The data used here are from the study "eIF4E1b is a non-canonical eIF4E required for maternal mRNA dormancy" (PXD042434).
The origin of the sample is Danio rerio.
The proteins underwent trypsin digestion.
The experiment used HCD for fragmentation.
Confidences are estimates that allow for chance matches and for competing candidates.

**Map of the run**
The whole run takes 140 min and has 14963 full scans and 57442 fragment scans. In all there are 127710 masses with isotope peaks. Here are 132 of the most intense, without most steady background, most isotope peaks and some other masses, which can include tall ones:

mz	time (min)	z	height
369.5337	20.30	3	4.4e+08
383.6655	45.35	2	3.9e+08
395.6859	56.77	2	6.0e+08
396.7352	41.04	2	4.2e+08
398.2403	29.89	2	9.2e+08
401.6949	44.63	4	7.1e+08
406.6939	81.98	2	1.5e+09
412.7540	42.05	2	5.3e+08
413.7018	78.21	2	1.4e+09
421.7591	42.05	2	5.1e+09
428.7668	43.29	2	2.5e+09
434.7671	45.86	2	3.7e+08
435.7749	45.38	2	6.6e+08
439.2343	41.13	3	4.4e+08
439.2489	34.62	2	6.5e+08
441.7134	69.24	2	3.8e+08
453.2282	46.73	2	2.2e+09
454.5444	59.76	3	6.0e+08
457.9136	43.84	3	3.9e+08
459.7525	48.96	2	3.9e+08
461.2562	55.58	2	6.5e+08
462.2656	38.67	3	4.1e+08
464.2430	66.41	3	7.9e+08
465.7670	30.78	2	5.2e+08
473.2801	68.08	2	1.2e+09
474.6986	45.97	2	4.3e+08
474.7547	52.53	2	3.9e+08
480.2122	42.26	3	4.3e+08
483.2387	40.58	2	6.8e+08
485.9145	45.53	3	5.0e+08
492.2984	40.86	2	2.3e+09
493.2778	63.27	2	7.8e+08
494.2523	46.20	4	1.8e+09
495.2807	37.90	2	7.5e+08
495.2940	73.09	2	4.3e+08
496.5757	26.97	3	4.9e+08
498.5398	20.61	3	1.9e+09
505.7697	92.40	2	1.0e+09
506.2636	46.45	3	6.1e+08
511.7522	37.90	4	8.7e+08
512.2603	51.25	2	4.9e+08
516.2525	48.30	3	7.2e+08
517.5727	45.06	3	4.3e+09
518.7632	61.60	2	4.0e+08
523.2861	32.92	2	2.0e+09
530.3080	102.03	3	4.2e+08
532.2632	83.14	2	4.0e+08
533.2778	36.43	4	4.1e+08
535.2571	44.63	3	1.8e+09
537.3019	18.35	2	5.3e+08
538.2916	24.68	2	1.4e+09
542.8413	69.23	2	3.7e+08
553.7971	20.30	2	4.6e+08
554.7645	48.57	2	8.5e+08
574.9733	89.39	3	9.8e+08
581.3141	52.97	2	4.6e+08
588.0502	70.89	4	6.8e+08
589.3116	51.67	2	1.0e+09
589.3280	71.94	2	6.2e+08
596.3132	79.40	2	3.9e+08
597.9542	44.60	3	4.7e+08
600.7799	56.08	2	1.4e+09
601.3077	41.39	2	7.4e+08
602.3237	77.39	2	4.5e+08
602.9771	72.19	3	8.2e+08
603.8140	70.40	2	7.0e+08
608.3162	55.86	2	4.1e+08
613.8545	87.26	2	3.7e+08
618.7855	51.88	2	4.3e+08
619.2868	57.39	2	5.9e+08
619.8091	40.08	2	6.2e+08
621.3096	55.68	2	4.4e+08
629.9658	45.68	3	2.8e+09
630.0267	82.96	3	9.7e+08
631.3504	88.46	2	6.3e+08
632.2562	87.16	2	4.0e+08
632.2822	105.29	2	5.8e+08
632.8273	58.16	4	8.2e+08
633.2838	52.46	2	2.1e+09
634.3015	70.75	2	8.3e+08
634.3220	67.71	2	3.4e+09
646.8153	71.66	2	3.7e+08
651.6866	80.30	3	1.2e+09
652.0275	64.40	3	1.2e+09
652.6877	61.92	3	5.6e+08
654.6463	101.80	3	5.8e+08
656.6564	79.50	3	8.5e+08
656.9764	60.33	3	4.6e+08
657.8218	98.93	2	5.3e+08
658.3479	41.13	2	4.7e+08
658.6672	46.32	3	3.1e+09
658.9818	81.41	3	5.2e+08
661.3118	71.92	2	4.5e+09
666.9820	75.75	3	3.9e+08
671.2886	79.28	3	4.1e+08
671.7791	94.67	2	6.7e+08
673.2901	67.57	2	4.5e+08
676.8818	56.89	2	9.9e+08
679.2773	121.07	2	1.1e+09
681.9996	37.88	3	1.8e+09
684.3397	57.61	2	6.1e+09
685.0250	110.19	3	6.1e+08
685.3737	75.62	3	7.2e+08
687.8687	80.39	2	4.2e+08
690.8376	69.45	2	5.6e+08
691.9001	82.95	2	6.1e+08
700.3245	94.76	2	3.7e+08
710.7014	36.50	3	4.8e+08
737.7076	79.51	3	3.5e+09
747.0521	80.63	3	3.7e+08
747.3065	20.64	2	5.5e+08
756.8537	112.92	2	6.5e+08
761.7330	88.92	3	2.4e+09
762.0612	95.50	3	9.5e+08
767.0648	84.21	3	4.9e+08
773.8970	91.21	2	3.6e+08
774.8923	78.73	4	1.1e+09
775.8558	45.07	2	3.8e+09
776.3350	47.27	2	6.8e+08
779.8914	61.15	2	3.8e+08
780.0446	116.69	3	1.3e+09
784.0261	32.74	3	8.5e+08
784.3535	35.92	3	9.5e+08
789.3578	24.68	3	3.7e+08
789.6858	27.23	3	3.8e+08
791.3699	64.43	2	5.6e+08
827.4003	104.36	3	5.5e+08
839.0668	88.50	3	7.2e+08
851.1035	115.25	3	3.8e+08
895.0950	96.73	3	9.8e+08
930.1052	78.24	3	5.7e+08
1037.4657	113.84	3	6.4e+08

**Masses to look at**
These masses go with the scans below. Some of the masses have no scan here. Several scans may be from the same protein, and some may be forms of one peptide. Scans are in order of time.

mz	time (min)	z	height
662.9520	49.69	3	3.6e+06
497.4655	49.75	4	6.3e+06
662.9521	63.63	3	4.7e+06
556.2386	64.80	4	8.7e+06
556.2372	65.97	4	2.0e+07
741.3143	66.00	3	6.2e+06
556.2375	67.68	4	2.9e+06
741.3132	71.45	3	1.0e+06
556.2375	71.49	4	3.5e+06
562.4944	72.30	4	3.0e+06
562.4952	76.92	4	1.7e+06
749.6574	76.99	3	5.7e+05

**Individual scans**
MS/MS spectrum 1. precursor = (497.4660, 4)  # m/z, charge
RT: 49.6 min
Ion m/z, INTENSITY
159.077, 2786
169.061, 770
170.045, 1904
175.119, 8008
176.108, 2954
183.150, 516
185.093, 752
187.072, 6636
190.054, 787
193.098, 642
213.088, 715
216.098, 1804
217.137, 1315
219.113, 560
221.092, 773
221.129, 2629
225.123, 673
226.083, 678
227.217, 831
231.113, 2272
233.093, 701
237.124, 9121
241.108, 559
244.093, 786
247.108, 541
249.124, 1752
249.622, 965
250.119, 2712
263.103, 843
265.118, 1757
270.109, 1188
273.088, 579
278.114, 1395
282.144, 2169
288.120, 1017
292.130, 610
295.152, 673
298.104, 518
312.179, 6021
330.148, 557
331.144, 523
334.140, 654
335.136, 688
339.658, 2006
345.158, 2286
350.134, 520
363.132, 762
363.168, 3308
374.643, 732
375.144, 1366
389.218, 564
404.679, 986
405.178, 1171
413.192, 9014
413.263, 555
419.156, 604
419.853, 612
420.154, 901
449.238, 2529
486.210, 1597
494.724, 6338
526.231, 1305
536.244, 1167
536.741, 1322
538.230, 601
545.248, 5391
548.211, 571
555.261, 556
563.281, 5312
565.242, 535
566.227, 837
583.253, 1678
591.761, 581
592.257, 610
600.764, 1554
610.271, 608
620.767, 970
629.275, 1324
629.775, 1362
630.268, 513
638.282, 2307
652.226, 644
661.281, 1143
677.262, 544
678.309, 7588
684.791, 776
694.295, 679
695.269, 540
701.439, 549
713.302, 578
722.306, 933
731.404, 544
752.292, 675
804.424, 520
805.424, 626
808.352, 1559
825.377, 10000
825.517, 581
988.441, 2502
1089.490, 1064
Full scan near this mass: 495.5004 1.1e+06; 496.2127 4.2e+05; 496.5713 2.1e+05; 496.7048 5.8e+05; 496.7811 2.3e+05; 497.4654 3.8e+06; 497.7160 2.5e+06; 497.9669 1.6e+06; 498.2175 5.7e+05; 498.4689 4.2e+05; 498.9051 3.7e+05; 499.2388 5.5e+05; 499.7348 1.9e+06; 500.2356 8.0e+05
What it could be:
1. FTNYGEGETYFDNHHR: confident
From: Zygote arrest protein 1 (zar1, Q7T3T8)
Annotated peaks: 159.077: internal GE-CO, 169.061: internal GE-H2O, 175.119: y1, 187.072: internal GE, 193.098: internal YG-CO, 216.098: internal TN, 221.092: internal YG, 221.129: a2, 225.123: y3²⁺, 226.083: internal GEG-H2O, 231.113: b2-H2O, 237.124: internal TY-CO, 244.093: internal GEG, 247.108: internal TY-H2O, 249.124: b2, 250.119: internal NY-CO, 263.103: internal FD, 265.118: internal TY, 270.109: internal GET-H2O, 278.114: internal NY, 282.144: y4²⁺, 288.120: internal GET, 295.152: y2-NH3, 312.179: y2, 330.148: y7³⁺, 331.144: y5-NH3²⁺, 335.136: internal NYG, 339.658: y5²⁺, 345.158: b3-H2O, 350.134: internal YGE, 363.168: b3, 404.679: y6-NH3²⁺, 413.192: y6²⁺, 449.238: y3, 486.210: y7-NH3²⁺, 494.724: y7²⁺, 526.231: b4, 536.244: y8-H2O²⁺, 536.741: y8-H2O²⁺ isotope, 545.248: y8²⁺, 555.261: a5, 563.281: y4, 565.242: b5-H2O, 566.227: b5-NH3, 583.253: b5, 600.764: y9-H2O²⁺, 629.275: y10-H2O²⁺, 629.775: y10-H2O²⁺ isotope, 638.282: y10²⁺, 661.281: y5-NH3, 678.309: y5, 695.269: b6-NH3, 722.306: y12-H2O²⁺, 752.292: b7-NH3, 808.352: y6-NH3, 825.377: y6, 988.441: y7, 1089.490: y8

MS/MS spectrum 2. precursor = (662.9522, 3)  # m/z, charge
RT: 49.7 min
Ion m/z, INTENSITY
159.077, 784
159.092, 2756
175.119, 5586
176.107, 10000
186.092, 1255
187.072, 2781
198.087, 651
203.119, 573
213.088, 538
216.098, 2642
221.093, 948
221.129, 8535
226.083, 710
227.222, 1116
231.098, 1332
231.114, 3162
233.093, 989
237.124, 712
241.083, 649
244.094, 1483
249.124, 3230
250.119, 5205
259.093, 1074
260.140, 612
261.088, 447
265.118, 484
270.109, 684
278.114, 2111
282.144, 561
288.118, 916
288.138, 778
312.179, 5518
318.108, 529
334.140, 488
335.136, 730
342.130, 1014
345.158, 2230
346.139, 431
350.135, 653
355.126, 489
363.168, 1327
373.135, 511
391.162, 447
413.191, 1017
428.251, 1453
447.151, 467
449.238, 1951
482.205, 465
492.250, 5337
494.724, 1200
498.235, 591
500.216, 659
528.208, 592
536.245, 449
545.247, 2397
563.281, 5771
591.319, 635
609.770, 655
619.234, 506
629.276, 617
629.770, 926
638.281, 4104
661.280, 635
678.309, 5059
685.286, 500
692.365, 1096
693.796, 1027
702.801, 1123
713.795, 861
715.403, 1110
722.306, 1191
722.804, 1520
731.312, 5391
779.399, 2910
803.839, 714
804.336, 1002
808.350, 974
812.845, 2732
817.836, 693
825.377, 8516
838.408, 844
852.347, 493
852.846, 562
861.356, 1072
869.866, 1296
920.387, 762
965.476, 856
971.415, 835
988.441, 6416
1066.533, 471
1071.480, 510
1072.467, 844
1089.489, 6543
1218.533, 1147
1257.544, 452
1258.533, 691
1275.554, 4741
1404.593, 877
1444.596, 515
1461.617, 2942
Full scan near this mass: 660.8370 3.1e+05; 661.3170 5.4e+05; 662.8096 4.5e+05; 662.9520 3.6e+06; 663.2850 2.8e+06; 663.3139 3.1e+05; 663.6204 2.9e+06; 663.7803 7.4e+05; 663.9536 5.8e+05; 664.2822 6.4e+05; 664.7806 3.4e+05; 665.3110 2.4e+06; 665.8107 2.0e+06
Same neutral mass as scan 1, at another charge and at about the same time. Shared peaks include scan 1's y5, y6, y6²⁺, y7, y7²⁺, y8, y8²⁺ and y10²⁺.
What it could be:
1. FTNYGEGETYFDNHHR: confident
From: Zygote arrest protein 1 (zar1, Q7T3T8)
Annotated peaks: 159.077: internal GE-CO, 175.119: y1, 187.072: internal GE, 198.087: internal TN-H2O, 213.088: internal ET-H2O, 216.098: internal TN, 221.093: internal YG, 221.129: a2, 226.083: internal GEG-H2O, 231.098: internal ET, 231.114: b2-H2O, 237.124: internal TY-CO, 244.094: internal GEG, 249.124: b2, 250.119: internal NY-CO, 265.118: internal TY, 270.109: internal GET-H2O, 278.114: internal NY, 282.144: y4²⁺, 288.118: internal GET, 312.179: y2, 335.136: internal NYG, 345.158: b3-H2O, 346.139: b3-NH3, 350.135: internal YGE, 363.168: b3, 373.135: internal GEGE, 413.191: y6²⁺, 449.238: y3, 494.724: y7²⁺, 536.245: y8-H2O²⁺, 545.247: y8²⁺, 563.281: y4, 609.770: y9²⁺, 629.276: y10-H2O²⁺, 629.770: y10-NH3²⁺, 638.281: y10²⁺, 661.280: y5-NH3, 678.309: y5, 693.796: y11-H2O²⁺, 702.801: y11²⁺, 722.306: y12-H2O²⁺, 722.804: y12-NH3²⁺, 731.312: y12²⁺, 803.839: y13-H2O²⁺, 804.336: y13-NH3²⁺, 808.350: y6-NH3, 812.845: y13²⁺, 825.377: y6, 861.356: y14-NH3²⁺, 869.866: y14²⁺, 920.387: y15²⁺, 971.415: y7-NH3, 988.441: y7, 1071.480: y8-H2O, 1072.467: y8-NH3, 1089.489: y8, 1218.533: y9, 1257.544: y10-H2O, 1258.533: y10-NH3, 1275.554: y10, 1404.593: y11, 1444.596: y12-NH3, 1461.617: y12

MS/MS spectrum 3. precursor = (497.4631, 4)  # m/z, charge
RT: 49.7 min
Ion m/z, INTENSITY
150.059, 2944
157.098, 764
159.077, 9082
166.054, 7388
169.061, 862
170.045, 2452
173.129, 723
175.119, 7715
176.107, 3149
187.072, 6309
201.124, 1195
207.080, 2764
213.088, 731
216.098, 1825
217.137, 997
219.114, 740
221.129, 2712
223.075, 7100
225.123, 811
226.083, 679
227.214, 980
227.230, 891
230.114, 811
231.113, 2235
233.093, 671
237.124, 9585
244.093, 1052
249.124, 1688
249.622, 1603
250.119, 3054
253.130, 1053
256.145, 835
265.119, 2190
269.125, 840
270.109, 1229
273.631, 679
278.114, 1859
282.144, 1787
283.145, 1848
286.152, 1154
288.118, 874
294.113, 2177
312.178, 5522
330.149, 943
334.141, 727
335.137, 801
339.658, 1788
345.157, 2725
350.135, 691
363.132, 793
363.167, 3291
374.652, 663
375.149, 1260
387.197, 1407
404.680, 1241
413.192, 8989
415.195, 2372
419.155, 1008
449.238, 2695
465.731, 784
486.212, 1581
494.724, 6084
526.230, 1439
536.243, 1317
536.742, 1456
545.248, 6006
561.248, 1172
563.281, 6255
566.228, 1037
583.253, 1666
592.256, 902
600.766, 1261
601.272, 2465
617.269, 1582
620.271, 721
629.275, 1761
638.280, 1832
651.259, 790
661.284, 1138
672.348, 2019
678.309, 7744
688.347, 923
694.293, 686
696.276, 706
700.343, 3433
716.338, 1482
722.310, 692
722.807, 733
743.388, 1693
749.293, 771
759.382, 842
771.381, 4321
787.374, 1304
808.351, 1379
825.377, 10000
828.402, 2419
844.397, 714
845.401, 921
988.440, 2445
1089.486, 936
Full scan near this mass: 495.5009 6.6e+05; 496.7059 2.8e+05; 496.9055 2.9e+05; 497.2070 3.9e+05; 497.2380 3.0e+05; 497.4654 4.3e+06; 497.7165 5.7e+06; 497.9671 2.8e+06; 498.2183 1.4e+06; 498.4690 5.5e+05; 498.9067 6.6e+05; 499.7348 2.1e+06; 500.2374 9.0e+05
The same neutral mass as scan 2, in a different charge state and at about the same time. The peaks in common include scan 2's y5, y6, y6²⁺, y7, y7²⁺, y8, y8²⁺ and y10²⁺.
What it could be:
1. FTNYGEGETYFDNHHR: probable
From: Zygote arrest protein 1 (zar1, Q7T3T8)
Annotated peaks: 159.077: internal GE-CO, 169.061: internal GE-H2O, 175.119: y1, 187.072: internal GE, 216.098: internal TN, 221.129: a2, 225.123: y3²⁺, 226.083: internal GEG-H2O, 231.113: b2-H2O, 237.124: internal TY-CO, 244.093: internal GEG, 249.124: b2, 250.119: internal NY-CO, 265.119: internal TY, 270.109: internal GET-H2O, 273.631: y4-NH3²⁺, 278.114: internal NY, 282.144: y4²⁺, 288.118: internal GET, 312.178: y2, 330.149: y7³⁺, 335.137: internal NYG, 339.658: y5²⁺, 345.157: b3-H2O, 350.135: internal YGE, 363.167: b3, 404.680: y6-NH3²⁺, 413.192: y6²⁺, 449.238: y3, 486.212: y7-NH3²⁺, 494.724: y7²⁺, 526.230: b4, 536.243: y8-H2O²⁺, 536.742: y8-H2O²⁺ isotope, 545.248: y8²⁺, 563.281: y4, 566.228: b5-NH3, 583.253: b5, 600.766: y9-H2O²⁺, 629.275: y10-H2O²⁺, 638.280: y10²⁺, 661.284: y5-NH3, 678.309: y5, 722.310: y12-H2O²⁺, 722.807: y12-H2O²⁺ isotope, 808.351: y6-NH3, 825.377: y6, 988.440: y7, 1089.486: y8

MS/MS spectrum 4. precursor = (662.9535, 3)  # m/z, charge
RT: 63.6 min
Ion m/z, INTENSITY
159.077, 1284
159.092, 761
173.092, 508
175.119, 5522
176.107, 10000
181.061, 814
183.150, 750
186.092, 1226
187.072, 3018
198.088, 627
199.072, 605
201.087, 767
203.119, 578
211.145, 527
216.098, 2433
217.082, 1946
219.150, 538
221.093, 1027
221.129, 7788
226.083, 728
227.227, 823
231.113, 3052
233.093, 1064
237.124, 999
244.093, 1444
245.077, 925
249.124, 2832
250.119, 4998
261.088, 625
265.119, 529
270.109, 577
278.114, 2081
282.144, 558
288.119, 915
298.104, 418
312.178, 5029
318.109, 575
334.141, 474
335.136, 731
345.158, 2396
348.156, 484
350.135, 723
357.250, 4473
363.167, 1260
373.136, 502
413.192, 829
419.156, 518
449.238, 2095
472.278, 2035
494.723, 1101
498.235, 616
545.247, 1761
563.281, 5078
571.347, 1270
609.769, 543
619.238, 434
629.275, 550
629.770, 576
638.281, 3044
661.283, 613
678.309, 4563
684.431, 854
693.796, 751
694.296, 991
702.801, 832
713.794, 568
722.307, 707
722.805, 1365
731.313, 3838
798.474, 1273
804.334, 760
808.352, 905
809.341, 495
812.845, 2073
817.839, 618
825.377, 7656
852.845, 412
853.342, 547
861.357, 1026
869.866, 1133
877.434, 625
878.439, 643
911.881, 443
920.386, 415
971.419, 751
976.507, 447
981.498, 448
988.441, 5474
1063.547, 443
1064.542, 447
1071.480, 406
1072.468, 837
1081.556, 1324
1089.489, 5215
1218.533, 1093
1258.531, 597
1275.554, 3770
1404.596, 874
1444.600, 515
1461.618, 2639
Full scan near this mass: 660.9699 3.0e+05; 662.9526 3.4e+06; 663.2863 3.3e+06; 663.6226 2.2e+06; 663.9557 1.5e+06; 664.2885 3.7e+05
Same neutral mass as scan 1, at another charge, but 14 min later. Recurring here: scan 1's y5, y6, y6²⁺, y7, y7²⁺, y8, y8²⁺ and y10²⁺.
What it could be:
1. FTNYGEGETYFDNHHR: confident
From: Zygote arrest protein 1 (zar1, Q7T3T8)
Annotated peaks: 159.077: internal GE-CO, 175.119: y1, 187.072: internal GE, 198.088: internal TN-H2O, 216.098: internal TN, 221.093: internal YG, 221.129: a2, 226.083: internal GEG-H2O, 231.113: b2-H2O, 237.124: internal TY-CO, 244.093: internal GEG, 249.124: b2, 250.119: internal NY-CO, 265.119: internal TY, 270.109: internal GET-H2O, 278.114: internal NY, 282.144: y4²⁺, 288.119: internal GET, 312.178: y2, 335.136: internal NYG, 345.158: b3-H2O, 350.135: internal YGE, 363.167: b3, 373.136: internal GEGE, 413.192: y6²⁺, 449.238: y3, 494.723: y7²⁺, 545.247: y8²⁺, 563.281: y4, 609.769: y9²⁺, 629.275: y10-H2O²⁺, 629.770: y10-NH3²⁺, 638.281: y10²⁺, 661.283: y5-NH3, 678.309: y5, 693.796: y11-H2O²⁺, 694.296: y11-H2O²⁺ isotope, 702.801: y11²⁺, 722.307: y12-H2O²⁺, 722.805: y12-NH3²⁺, 731.313: y12²⁺, 804.334: y13-NH3²⁺, 808.352: y6-NH3, 812.845: y13²⁺, 825.377: y6, 861.357: y14-NH3²⁺, 869.866: y14²⁺, 911.881: y15-NH3²⁺, 920.386: y15²⁺, 971.419: y7-NH3, 988.441: y7, 1071.480: y8-H2O, 1072.468: y8-NH3, 1089.489: y8, 1218.533: y9, 1258.531: y10-NH3, 1275.554: y10, 1404.596: y11, 1444.600: y12-NH3, 1461.618: y12

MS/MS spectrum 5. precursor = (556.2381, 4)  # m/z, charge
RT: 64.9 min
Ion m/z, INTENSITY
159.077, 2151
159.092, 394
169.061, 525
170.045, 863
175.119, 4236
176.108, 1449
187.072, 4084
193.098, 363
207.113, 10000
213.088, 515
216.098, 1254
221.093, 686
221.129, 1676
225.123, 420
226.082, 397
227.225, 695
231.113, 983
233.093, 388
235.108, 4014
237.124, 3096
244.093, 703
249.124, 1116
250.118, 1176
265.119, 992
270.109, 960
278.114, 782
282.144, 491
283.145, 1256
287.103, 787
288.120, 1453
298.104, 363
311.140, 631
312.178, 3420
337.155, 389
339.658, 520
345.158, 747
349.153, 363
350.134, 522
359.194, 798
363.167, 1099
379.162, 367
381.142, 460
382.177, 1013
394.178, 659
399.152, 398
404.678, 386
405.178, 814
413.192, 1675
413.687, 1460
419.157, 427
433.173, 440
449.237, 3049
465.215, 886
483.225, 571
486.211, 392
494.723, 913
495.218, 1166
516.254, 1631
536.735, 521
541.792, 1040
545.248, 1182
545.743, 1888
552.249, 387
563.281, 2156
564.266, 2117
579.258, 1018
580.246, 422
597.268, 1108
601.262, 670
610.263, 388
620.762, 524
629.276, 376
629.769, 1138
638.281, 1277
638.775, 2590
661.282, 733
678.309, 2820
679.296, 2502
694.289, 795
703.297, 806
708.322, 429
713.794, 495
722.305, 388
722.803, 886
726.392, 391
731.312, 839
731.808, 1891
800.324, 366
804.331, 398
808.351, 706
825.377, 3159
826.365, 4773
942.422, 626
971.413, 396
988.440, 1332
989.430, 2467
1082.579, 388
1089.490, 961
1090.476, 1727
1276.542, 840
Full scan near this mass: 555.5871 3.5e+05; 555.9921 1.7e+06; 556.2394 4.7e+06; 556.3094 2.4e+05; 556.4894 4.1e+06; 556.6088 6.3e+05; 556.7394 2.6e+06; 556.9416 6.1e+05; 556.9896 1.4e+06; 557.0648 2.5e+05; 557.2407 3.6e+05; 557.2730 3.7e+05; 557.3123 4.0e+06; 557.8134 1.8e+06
What it could be:
1. AYFTNYGEGETYFDN[+0.9840]HHR: possible
From: Zygote arrest protein 1 (zar1, Q7T3T8), if the peptide is right
Annotated peaks: 159.077: internal GE-CO, 169.061: internal GE-H2O, 175.119: y1, 187.072: internal GE, 193.098: internal YG-CO, 207.113: a2, 216.098: internal TN, 221.093: internal YG, 221.129: internal FT-CO, 225.123: y3²⁺, 226.082: internal GEG-H2O, 231.113: internal FT-H2O, 235.108: b2, 237.124: internal TY-CO, 244.093: internal GEG, 249.124: internal FT, 250.118: internal NY-CO, 265.119: internal TY, 270.109: internal GET-H2O, 278.114: internal NY, 283.145: internal YF-CO, 288.120: internal GET, 311.140: internal YF, 312.178: y2, 345.158: internal FTN-H2O, 350.134: internal YGE, 363.167: internal FTN, 379.162: internal TNY, 382.177: b3, 404.678: y6-H2O²⁺, 405.178: y6-NH3²⁺, 413.687: y6²⁺, 449.237: y3, 465.215: b4-H2O, 483.225: b4, 486.211: y7-H2O²⁺, 495.218: y7²⁺, 536.735: y8-H2O²⁺, 545.743: y8²⁺, 564.266: y4, 579.258: b5-H2O, 580.246: b5-NH3, 597.268: b5, 601.262: y9-H2O²⁺, 610.263: y9²⁺, 629.769: y10-H2O²⁺, 638.775: y10²⁺, 661.282: y5-H2O, 679.296: y5, 694.289: y11-H2O²⁺, 703.297: y11²⁺, 722.803: y12-H2O²⁺, 731.808: y12²⁺, 800.324: b7-NH3, 804.331: y13-H2O²⁺, 808.351: y6-H2O, 826.365: y6, 971.413: y7-H2O, 989.430: y7, 1090.476: y8, 1276.542: y10

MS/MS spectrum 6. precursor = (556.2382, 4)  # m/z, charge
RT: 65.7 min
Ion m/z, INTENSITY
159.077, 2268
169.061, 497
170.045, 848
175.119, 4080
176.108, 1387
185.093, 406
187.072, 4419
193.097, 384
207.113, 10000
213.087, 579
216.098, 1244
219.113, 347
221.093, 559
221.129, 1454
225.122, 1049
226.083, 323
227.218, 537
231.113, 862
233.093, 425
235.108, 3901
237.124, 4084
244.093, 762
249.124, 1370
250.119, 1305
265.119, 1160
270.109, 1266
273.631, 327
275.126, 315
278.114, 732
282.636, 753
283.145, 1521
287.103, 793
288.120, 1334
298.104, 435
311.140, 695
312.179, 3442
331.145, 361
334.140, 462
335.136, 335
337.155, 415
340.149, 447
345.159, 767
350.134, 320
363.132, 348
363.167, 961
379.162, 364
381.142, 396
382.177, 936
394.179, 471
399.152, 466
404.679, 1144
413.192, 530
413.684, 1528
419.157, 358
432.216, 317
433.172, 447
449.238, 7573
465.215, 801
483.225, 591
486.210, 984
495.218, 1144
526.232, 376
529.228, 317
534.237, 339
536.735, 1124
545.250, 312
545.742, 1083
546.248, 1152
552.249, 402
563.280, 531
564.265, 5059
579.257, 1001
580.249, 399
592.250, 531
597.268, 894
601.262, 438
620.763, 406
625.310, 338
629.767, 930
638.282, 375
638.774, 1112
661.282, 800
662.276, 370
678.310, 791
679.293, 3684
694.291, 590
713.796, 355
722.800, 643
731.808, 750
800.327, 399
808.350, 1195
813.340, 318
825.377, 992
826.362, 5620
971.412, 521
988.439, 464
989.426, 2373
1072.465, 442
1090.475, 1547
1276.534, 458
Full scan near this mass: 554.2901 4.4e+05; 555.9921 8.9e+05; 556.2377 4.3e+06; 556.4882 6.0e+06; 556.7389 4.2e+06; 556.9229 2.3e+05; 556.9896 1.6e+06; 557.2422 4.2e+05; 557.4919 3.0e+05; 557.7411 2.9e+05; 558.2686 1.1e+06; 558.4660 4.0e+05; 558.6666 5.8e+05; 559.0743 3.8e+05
Relative to scan 4, the neutral mass is about 235.09 Da heavier. The peaks in common include that scan's y1, y2 and y3.
What it could be:
1. AYFTNYGEGETYFDN[+0.9840]HHR: confident
From: Zygote arrest protein 1 (zar1, Q7T3T8)
Annotated peaks: 159.077: internal GE-CO, 169.061: internal GE-H2O, 175.119: y1, 187.072: internal GE, 193.097: internal YG-CO, 207.113: a2, 216.098: internal TN, 221.093: internal YG, 221.129: internal FT-CO, 225.122: y3²⁺, 226.083: internal GEG-H2O, 231.113: internal FT-H2O, 235.108: b2, 237.124: internal TY-CO, 244.093: internal GEG, 249.124: internal FT, 250.119: internal NY-CO, 265.119: internal TY, 270.109: internal GET-H2O, 275.126: internal HH, 278.114: internal NY, 282.636: y4²⁺, 283.145: internal YF-CO, 288.120: internal GET, 311.140: internal YF, 312.179: y2, 331.145: y5-H2O²⁺, 335.136: internal NYG, 340.149: y5²⁺, 345.159: internal FTN-H2O, 350.134: internal YGE, 363.167: internal FTN, 379.162: internal TNY, 382.177: b3, 404.679: y6-H2O²⁺, 413.684: y6²⁺, 432.216: y3-NH3, 449.238: y3, 465.215: b4-H2O, 483.225: b4, 486.210: y7-H2O²⁺, 495.218: y7²⁺, 526.232: internal YFTN, 536.735: y8-H2O²⁺, 545.742: y8²⁺, 546.248: y8²⁺ isotope, 564.265: y4, 579.257: b5-H2O, 597.268: b5, 601.262: y9-H2O²⁺, 629.767: y10-H2O²⁺, 638.774: y10²⁺, 661.282: y5-H2O, 679.293: y5, 694.291: y11-H2O²⁺, 722.800: y12-H2O²⁺, 731.808: y12²⁺, 800.327: b7-NH3, 808.350: y6-H2O, 813.340: y13²⁺, 826.362: y6, 971.412: y7-H2O, 989.426: y7, 1072.465: y8-H2O, 1090.475: y8, 1276.534: y10

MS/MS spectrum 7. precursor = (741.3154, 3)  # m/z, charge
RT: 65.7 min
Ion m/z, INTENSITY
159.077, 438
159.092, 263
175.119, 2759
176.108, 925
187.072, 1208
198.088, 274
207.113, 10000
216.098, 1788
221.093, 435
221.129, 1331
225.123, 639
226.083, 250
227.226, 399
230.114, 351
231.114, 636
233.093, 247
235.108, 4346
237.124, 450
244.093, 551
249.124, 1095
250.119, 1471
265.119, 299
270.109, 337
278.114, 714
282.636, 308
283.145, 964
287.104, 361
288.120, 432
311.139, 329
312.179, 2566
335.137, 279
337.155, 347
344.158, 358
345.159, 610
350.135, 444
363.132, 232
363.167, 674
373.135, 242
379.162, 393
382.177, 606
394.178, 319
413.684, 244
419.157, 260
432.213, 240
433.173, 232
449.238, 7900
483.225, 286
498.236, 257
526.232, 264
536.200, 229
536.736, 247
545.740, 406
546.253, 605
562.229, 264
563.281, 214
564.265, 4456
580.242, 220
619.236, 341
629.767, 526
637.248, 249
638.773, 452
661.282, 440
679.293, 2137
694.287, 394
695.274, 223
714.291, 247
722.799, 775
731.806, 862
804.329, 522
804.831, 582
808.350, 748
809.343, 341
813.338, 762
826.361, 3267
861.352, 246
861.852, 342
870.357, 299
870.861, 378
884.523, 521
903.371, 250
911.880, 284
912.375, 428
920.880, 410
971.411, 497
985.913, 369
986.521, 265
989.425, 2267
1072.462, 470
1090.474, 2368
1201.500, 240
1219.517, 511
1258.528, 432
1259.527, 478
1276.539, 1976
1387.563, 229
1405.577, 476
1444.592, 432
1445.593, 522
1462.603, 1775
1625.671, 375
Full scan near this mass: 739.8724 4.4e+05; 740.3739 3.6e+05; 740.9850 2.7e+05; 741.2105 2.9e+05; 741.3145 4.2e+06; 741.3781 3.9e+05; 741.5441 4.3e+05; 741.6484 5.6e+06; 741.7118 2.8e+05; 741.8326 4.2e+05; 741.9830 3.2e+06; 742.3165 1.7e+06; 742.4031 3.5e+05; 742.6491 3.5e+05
Same neutral mass as scan 6, at another charge and at about the same time. Recurring here: scan 6's y6²⁺, y7, y8, y8²⁺, y10, y10²⁺, y12²⁺ and y13²⁺.
What it could be:
1. AYFTNYGEGETYFDN[+0.9840]HHR: confident
From: Zygote arrest protein 1 (zar1, Q7T3T8)
Annotated peaks: 159.077: internal GE-CO, 175.119: y1, 187.072: internal GE, 198.088: internal TN-H2O, 207.113: a2, 216.098: internal TN, 221.093: internal YG, 221.129: internal FT-CO, 225.123: y3²⁺, 226.083: internal GEG-H2O, 231.114: internal FT-H2O, 235.108: b2, 237.124: internal TY-CO, 244.093: internal GEG, 249.124: internal FT, 250.119: internal NY-CO, 265.119: internal TY, 270.109: internal GET-H2O, 278.114: internal NY, 282.636: y4²⁺, 283.145: internal YF-CO, 288.120: internal GET, 311.139: internal YF, 312.179: y2, 335.137: internal NYG, 345.159: internal FTN-H2O, 350.135: internal YGE, 363.167: internal FTN, 373.135: internal GEGE, 379.162: internal TNY, 382.177: b3, 413.684: y6²⁺, 432.213: y3-NH3, 449.238: y3, 483.225: b4, 526.232: internal YFTN, 536.736: y8-H2O²⁺, 545.740: y8²⁺, 546.253: y4-H2O, 564.265: y4, 580.242: b5-NH3, 629.767: y10-H2O²⁺, 638.773: y10²⁺, 661.282: y5-H2O, 679.293: y5, 694.287: y11-H2O²⁺, 722.799: y12-H2O²⁺, 731.806: y12²⁺, 804.329: y13-H2O²⁺, 804.831: y13-NH3²⁺, 808.350: y6-H2O, 813.338: y13²⁺, 826.361: y6, 861.352: y14-H2O²⁺, 861.852: y14-NH3²⁺, 870.357: y14²⁺, 870.861: y14²⁺ isotope, 911.880: y15-H2O²⁺, 912.375: y15-NH3²⁺, 920.880: y15²⁺, 971.411: y7-H2O, 985.913: y16-NH3²⁺, 989.425: y7, 1072.462: y8-H2O, 1090.474: y8, 1201.500: y9-H2O, 1219.517: y9, 1258.528: y10-H2O, 1259.527: y10-H2O isotope, 1276.539: y10, 1387.563: y11-H2O, 1405.577: y11, 1444.592: y12-H2O, 1445.593: y12-H2O isotope, 1462.603: y12, 1625.671: y13

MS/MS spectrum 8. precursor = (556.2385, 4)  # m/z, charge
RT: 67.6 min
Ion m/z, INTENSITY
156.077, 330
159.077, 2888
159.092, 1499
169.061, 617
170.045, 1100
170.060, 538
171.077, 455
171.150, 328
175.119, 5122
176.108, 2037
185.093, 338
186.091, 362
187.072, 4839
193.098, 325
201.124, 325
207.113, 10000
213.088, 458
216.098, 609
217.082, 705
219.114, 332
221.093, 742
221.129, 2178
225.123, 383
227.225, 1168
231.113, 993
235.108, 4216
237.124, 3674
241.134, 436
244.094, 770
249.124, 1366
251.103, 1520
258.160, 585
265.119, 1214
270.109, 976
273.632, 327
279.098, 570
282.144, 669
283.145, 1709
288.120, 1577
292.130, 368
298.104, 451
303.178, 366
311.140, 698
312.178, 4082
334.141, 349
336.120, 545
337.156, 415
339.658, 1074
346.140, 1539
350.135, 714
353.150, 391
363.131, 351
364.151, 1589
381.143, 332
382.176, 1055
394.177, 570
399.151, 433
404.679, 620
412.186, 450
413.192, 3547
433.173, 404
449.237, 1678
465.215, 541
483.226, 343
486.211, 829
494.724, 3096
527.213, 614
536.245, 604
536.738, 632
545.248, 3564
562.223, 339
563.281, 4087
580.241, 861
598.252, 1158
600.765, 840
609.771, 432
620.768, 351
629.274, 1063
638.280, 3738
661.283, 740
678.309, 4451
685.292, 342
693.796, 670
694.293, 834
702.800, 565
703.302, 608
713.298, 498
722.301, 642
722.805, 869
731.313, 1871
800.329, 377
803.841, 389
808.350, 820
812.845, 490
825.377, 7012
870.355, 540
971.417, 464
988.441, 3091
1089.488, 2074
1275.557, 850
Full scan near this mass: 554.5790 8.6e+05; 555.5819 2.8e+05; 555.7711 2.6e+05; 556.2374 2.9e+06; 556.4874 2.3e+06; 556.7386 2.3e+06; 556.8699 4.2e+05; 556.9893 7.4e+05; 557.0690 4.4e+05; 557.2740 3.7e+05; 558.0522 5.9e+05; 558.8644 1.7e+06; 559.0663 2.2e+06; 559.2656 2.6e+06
Same neutral mass as scan 7, at another charge, but 2 min later. A modification may sit on another residue here, which would move the fragments between the two sites. Recurring here: that scan's b2, b3, b4, y1, y2, y3, y3²⁺ and y14²⁺.
What it could be:
1. AYFTN[+0.9840]YGEGETYFDNHHR: confident
From: Zygote arrest protein 1 (zar1, Q7T3T8)
Annotated peaks: 159.077: internal GE-CO, 169.061: internal GE-H2O, 175.119: y1, 187.072: internal GE, 193.098: internal YG-CO, 207.113: a2, 217.082: internal TN[+0.9840], 221.093: internal YG, 221.129: internal FT-CO, 225.123: y3²⁺, 231.113: internal FT-H2O, 235.108: b2, 237.124: internal TY-CO, 244.094: internal GEG, 249.124: internal FT, 251.103: internal N[+0.9840]Y-CO, 265.119: internal TY, 270.109: internal GET-H2O, 273.632: y4-NH3²⁺, 279.098: internal N[+0.9840]Y, 282.144: y4²⁺, 283.145: internal YF-CO, 288.120: internal GET, 311.140: internal YF, 312.178: y2, 336.120: internal N[+0.9840]YG, 339.658: y5²⁺, 346.140: internal FTN[+0.9840]-H2O, 350.135: internal YGE, 364.151: internal FTN[+0.9840], 382.176: b3, 394.177: internal YFT-H2O, 404.679: y6-NH3²⁺, 412.186: internal YFT, 413.192: y6²⁺, 449.237: y3, 465.215: b4-H2O, 483.226: b4, 486.211: y7-NH3²⁺, 494.724: y7²⁺, 527.213: internal YFTN[+0.9840], 536.245: y8-H2O²⁺, 536.738: y8-NH3²⁺, 545.248: y8²⁺, 563.281: y4, 580.241: b5-H2O, 598.252: b5, 600.765: y9-H2O²⁺, 609.771: y9²⁺, 629.274: y10-H2O²⁺, 638.280: y10²⁺, 661.283: y5-NH3, 678.309: y5, 693.796: y11-H2O²⁺, 694.293: y11-NH3²⁺, 702.800: y11²⁺, 703.302: y11²⁺ isotope, 722.301: y12-H2O²⁺, 722.805: y12-NH3²⁺, 731.313: y12²⁺, 800.329: b7-H2O, 803.841: y13-H2O²⁺, 808.350: y6-NH3, 812.845: y13²⁺, 825.377: y6, 870.355: y14²⁺, 971.417: y7-NH3, 988.441: y7, 1089.488: y8, 1275.557: y10

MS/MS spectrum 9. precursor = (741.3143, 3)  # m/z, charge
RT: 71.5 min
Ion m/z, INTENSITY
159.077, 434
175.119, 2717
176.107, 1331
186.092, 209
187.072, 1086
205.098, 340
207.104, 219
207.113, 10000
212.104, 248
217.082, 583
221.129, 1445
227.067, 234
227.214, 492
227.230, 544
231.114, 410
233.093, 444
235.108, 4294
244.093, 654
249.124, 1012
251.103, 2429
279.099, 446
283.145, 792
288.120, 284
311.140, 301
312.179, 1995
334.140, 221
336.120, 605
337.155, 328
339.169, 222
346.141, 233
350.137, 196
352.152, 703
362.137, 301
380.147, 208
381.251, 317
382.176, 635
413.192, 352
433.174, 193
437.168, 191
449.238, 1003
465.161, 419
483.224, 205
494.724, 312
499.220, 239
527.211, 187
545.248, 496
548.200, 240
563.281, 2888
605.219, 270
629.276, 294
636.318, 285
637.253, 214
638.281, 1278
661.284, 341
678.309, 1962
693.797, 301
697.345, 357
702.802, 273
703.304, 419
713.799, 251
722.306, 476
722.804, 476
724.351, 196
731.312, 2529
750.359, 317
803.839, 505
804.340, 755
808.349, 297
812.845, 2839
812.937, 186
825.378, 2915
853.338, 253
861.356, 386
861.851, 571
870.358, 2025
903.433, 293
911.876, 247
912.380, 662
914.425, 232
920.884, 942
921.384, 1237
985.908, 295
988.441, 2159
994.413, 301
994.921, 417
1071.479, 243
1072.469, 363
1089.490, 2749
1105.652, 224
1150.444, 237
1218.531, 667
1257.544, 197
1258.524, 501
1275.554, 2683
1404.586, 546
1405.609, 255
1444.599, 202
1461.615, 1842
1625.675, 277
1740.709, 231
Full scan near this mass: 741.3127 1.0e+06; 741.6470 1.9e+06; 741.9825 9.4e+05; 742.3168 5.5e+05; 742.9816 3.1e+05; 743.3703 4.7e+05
The same neutral mass as scan 6, at another charge, but 6 min later. A modification may sit on another residue here, which would move the fragments between the two sites. Shared peaks include that scan's b2, b3, b4, y1, y2 and y3.
What it could be:
1. AYFTN[+0.9840]YGEGETYFDNHHR: confident
From: Zygote arrest protein 1 (zar1, Q7T3T8)
Annotated peaks: 159.077: internal GE-CO, 175.119: y1, 187.072: internal GE, 207.113: a2, 217.082: internal TN[+0.9840], 221.129: internal FT-CO, 231.114: internal FT-H2O, 235.108: b2, 244.093: internal GEG, 249.124: internal FT, 251.103: internal N[+0.9840]Y-CO, 279.099: internal N[+0.9840]Y, 283.145: internal YF-CO, 288.120: internal GET, 311.140: internal YF, 312.179: y2, 336.120: internal N[+0.9840]YG, 350.137: internal YGE, 362.137: internal TN[+0.9840]Y-H2O, 380.147: internal TN[+0.9840]Y, 382.176: b3, 413.192: y6²⁺, 437.168: internal TN[+0.9840]YG, 449.238: y3, 465.161: internal N[+0.9840]YGE, 483.224: b4, 494.724: y7²⁺, 527.211: internal YFTN[+0.9840], 545.248: y8²⁺, 563.281: y4, 629.276: y10-H2O²⁺, 638.281: y10²⁺, 661.284: y5-NH3, 678.309: y5, 693.797: y11-H2O²⁺, 702.802: y11²⁺, 703.304: y11²⁺ isotope, 722.306: y12-H2O²⁺, 722.804: y12-NH3²⁺, 731.312: y12²⁺, 803.839: y13-H2O²⁺, 804.340: y13-H2O²⁺ isotope, 808.349: y6-NH3, 812.845: y13²⁺, 825.378: y6, 861.356: y14-H2O²⁺, 861.851: y14-NH3²⁺, 870.358: y14²⁺, 911.876: y15-H2O²⁺, 920.884: y15²⁺, 921.384: y15²⁺ isotope, 985.908: y16-NH3²⁺, 988.441: y7, 994.413: y16²⁺, 994.921: y16²⁺ isotope, 1071.479: y8-H2O, 1072.469: y8-NH3, 1089.490: y8, 1218.531: y9, 1257.544: y10-H2O, 1258.524: y10-NH3, 1275.554: y10, 1404.586: y11, 1444.599: y12-NH3, 1461.615: y12

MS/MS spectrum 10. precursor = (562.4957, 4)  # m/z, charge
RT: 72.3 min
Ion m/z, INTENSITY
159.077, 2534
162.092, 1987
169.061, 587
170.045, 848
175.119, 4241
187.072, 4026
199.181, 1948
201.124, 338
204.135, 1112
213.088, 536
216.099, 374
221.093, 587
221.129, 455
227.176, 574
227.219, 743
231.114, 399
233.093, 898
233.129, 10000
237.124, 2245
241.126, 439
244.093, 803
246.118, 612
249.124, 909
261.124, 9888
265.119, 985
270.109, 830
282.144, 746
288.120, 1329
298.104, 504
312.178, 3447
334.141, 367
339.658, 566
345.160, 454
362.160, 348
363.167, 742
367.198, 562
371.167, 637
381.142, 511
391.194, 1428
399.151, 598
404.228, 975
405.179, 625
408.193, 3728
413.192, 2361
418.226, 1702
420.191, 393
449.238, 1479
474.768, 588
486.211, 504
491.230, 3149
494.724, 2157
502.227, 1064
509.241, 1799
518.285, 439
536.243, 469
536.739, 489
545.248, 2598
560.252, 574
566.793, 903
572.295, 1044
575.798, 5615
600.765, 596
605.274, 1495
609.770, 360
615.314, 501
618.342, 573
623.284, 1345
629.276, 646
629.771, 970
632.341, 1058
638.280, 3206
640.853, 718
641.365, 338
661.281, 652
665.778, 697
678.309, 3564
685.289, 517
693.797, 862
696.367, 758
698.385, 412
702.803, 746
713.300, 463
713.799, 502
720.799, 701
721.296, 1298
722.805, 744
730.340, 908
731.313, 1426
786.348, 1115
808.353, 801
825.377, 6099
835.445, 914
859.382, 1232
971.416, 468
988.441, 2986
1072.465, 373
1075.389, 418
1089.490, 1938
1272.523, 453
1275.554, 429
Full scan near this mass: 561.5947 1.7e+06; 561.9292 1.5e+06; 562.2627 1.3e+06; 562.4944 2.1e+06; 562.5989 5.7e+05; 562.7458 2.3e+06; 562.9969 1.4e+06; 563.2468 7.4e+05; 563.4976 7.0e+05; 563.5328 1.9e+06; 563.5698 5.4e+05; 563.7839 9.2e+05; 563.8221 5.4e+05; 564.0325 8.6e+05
Compared with scan 8, this peptide measures about 25.03 Da heavier. Shared peaks include scan 8's y7²⁺, y8, y8²⁺, y9²⁺, y10, y10²⁺, y11²⁺ and y12²⁺. Moved by the same mass: that scan's b5 to 623.284.
What it could be:
1. [+26.0157]-AYFTNYGEGETYFDNHHR: probable
From: Zygote arrest protein 1 (zar1, Q7T3T8)
Annotated peaks: 159.077: internal GE-CO, 169.061: internal GE-H2O, 175.119: y1, 187.072: internal GE, 216.099: internal TN, 221.093: internal YG, 221.129: internal FT-CO, 231.114: internal FT-H2O, 233.129: a2, 237.124: internal TY-CO, 244.093: internal GEG, 249.124: internal FT, 261.124: b2, 265.119: internal TY, 270.109: internal GET-H2O, 282.144: y4²⁺, 288.120: internal GET, 312.178: y2, 339.658: y5²⁺, 363.167: internal FTN, 408.193: b3, 413.192: y6²⁺, 449.238: y3, 486.211: y7-NH3²⁺, 491.230: b4-H2O, 494.724: y7²⁺, 509.241: b4, 536.243: y8-H2O²⁺, 536.739: y8-NH3²⁺, 545.248: y8²⁺, 600.765: y9-H2O²⁺, 605.274: b5-H2O, 609.770: y9²⁺, 623.284: b5, 629.276: y10-H2O²⁺, 629.771: y10-NH3²⁺, 638.280: y10²⁺, 661.281: y5-NH3, 678.309: y5, 693.797: y11-H2O²⁺, 702.803: y11²⁺, 722.805: y12-NH3²⁺, 731.313: y12²⁺, 786.348: b6, 808.353: y6-NH3, 825.377: y6, 971.416: y7-NH3, 988.441: y7, 1072.465: y8-NH3, 1089.490: y8, 1275.554: y10

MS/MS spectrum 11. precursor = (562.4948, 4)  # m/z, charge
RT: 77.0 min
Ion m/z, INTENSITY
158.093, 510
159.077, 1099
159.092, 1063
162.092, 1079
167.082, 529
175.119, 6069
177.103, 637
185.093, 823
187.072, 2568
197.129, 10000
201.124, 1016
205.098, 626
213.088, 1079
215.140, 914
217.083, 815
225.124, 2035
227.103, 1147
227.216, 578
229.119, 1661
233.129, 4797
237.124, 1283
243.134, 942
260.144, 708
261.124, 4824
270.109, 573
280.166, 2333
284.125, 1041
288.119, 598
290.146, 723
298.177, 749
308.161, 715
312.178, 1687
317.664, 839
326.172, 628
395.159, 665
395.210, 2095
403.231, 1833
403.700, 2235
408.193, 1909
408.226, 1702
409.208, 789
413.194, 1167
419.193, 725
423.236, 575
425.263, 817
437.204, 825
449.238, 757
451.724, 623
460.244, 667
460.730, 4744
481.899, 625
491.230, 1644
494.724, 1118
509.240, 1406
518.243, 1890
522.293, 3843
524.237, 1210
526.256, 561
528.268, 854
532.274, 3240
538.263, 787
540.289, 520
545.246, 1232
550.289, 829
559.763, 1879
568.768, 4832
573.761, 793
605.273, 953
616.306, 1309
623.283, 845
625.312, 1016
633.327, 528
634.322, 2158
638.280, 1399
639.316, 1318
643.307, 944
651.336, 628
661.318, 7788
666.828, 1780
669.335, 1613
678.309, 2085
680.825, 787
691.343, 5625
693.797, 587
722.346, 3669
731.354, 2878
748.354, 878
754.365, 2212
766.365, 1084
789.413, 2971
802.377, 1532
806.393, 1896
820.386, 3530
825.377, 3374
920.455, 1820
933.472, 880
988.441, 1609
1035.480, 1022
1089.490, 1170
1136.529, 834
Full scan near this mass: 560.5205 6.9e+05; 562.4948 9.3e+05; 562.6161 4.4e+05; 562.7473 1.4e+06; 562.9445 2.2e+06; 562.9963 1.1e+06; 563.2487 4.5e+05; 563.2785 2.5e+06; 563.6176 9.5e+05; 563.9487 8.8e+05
The same precursor as scan 10, but 5 min later. The peaks in common include scan 10's y5, y6, y6²⁺, y7, y7²⁺, y8, y8²⁺ and y10²⁺.
What it could be:
1. [+26.0157]-AYFTNYGEGETYFDNHHR: probable
From: Zygote arrest protein 1 (zar1, Q7T3T8)
Annotated peaks: 158.093: y1-NH3, 175.119: y1, 225.124: y3²⁺, 233.129: a2, 261.124: b2, 270.109: internal GET-H2O, 288.119: internal GET, 312.178: y2, 408.193: b3, 413.194: y6²⁺, 449.238: y3, 491.230: b4-H2O, 494.724: y7²⁺, 509.240: b4, 545.246: y8²⁺, 605.273: b5-H2O, 623.283: b5, 638.280: y10²⁺, 678.309: y5, 693.797: y11-H2O²⁺, 825.377: y6, 988.441: y7, 1089.490: y8

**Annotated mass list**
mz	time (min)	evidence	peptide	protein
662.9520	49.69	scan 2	FTNYGEGETYFDNHHR	zar1
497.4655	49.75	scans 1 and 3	FTNYGEGETYFDNHHR	zar1
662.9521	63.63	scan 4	FTNYGEGETYFDNHHR	zar1
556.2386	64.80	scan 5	AYFTNYGEGETYFDN[+0.9840]HHR (only a guess)	zar1, if the peptide is right
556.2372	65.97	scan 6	AYFTNYGEGETYFDN[+0.9840]HHR	zar1
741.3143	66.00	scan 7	AYFTNYGEGETYFDN[+0.9840]HHR	zar1
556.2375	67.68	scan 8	AYFTN[+0.9840]YGEGETYFDNHHR	zar1
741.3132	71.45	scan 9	AYFTN[+0.9840]YGEGETYFDNHHR	zar1
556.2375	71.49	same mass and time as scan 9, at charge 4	AYFTN[+0.9840]YGEGETYFDNHHR	zar1
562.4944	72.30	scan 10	[+26.0157]-AYFTNYGEGETYFDNHHR	zar1
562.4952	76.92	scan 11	[+26.0157]-AYFTNYGEGETYFDNHHR	zar1
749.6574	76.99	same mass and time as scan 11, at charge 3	[+26.0157]-AYFTNYGEGETYFDNHHR	zar1

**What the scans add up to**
- Scans 1, 2, 3, 4, 6, 7, 8, 9, 10 and 11: 2 peptides of Zygote arrest protein 1 (zar1, Q7T3T8). These scans cover residues 34-51 of its 329 residues. Scan 5 may belong here too.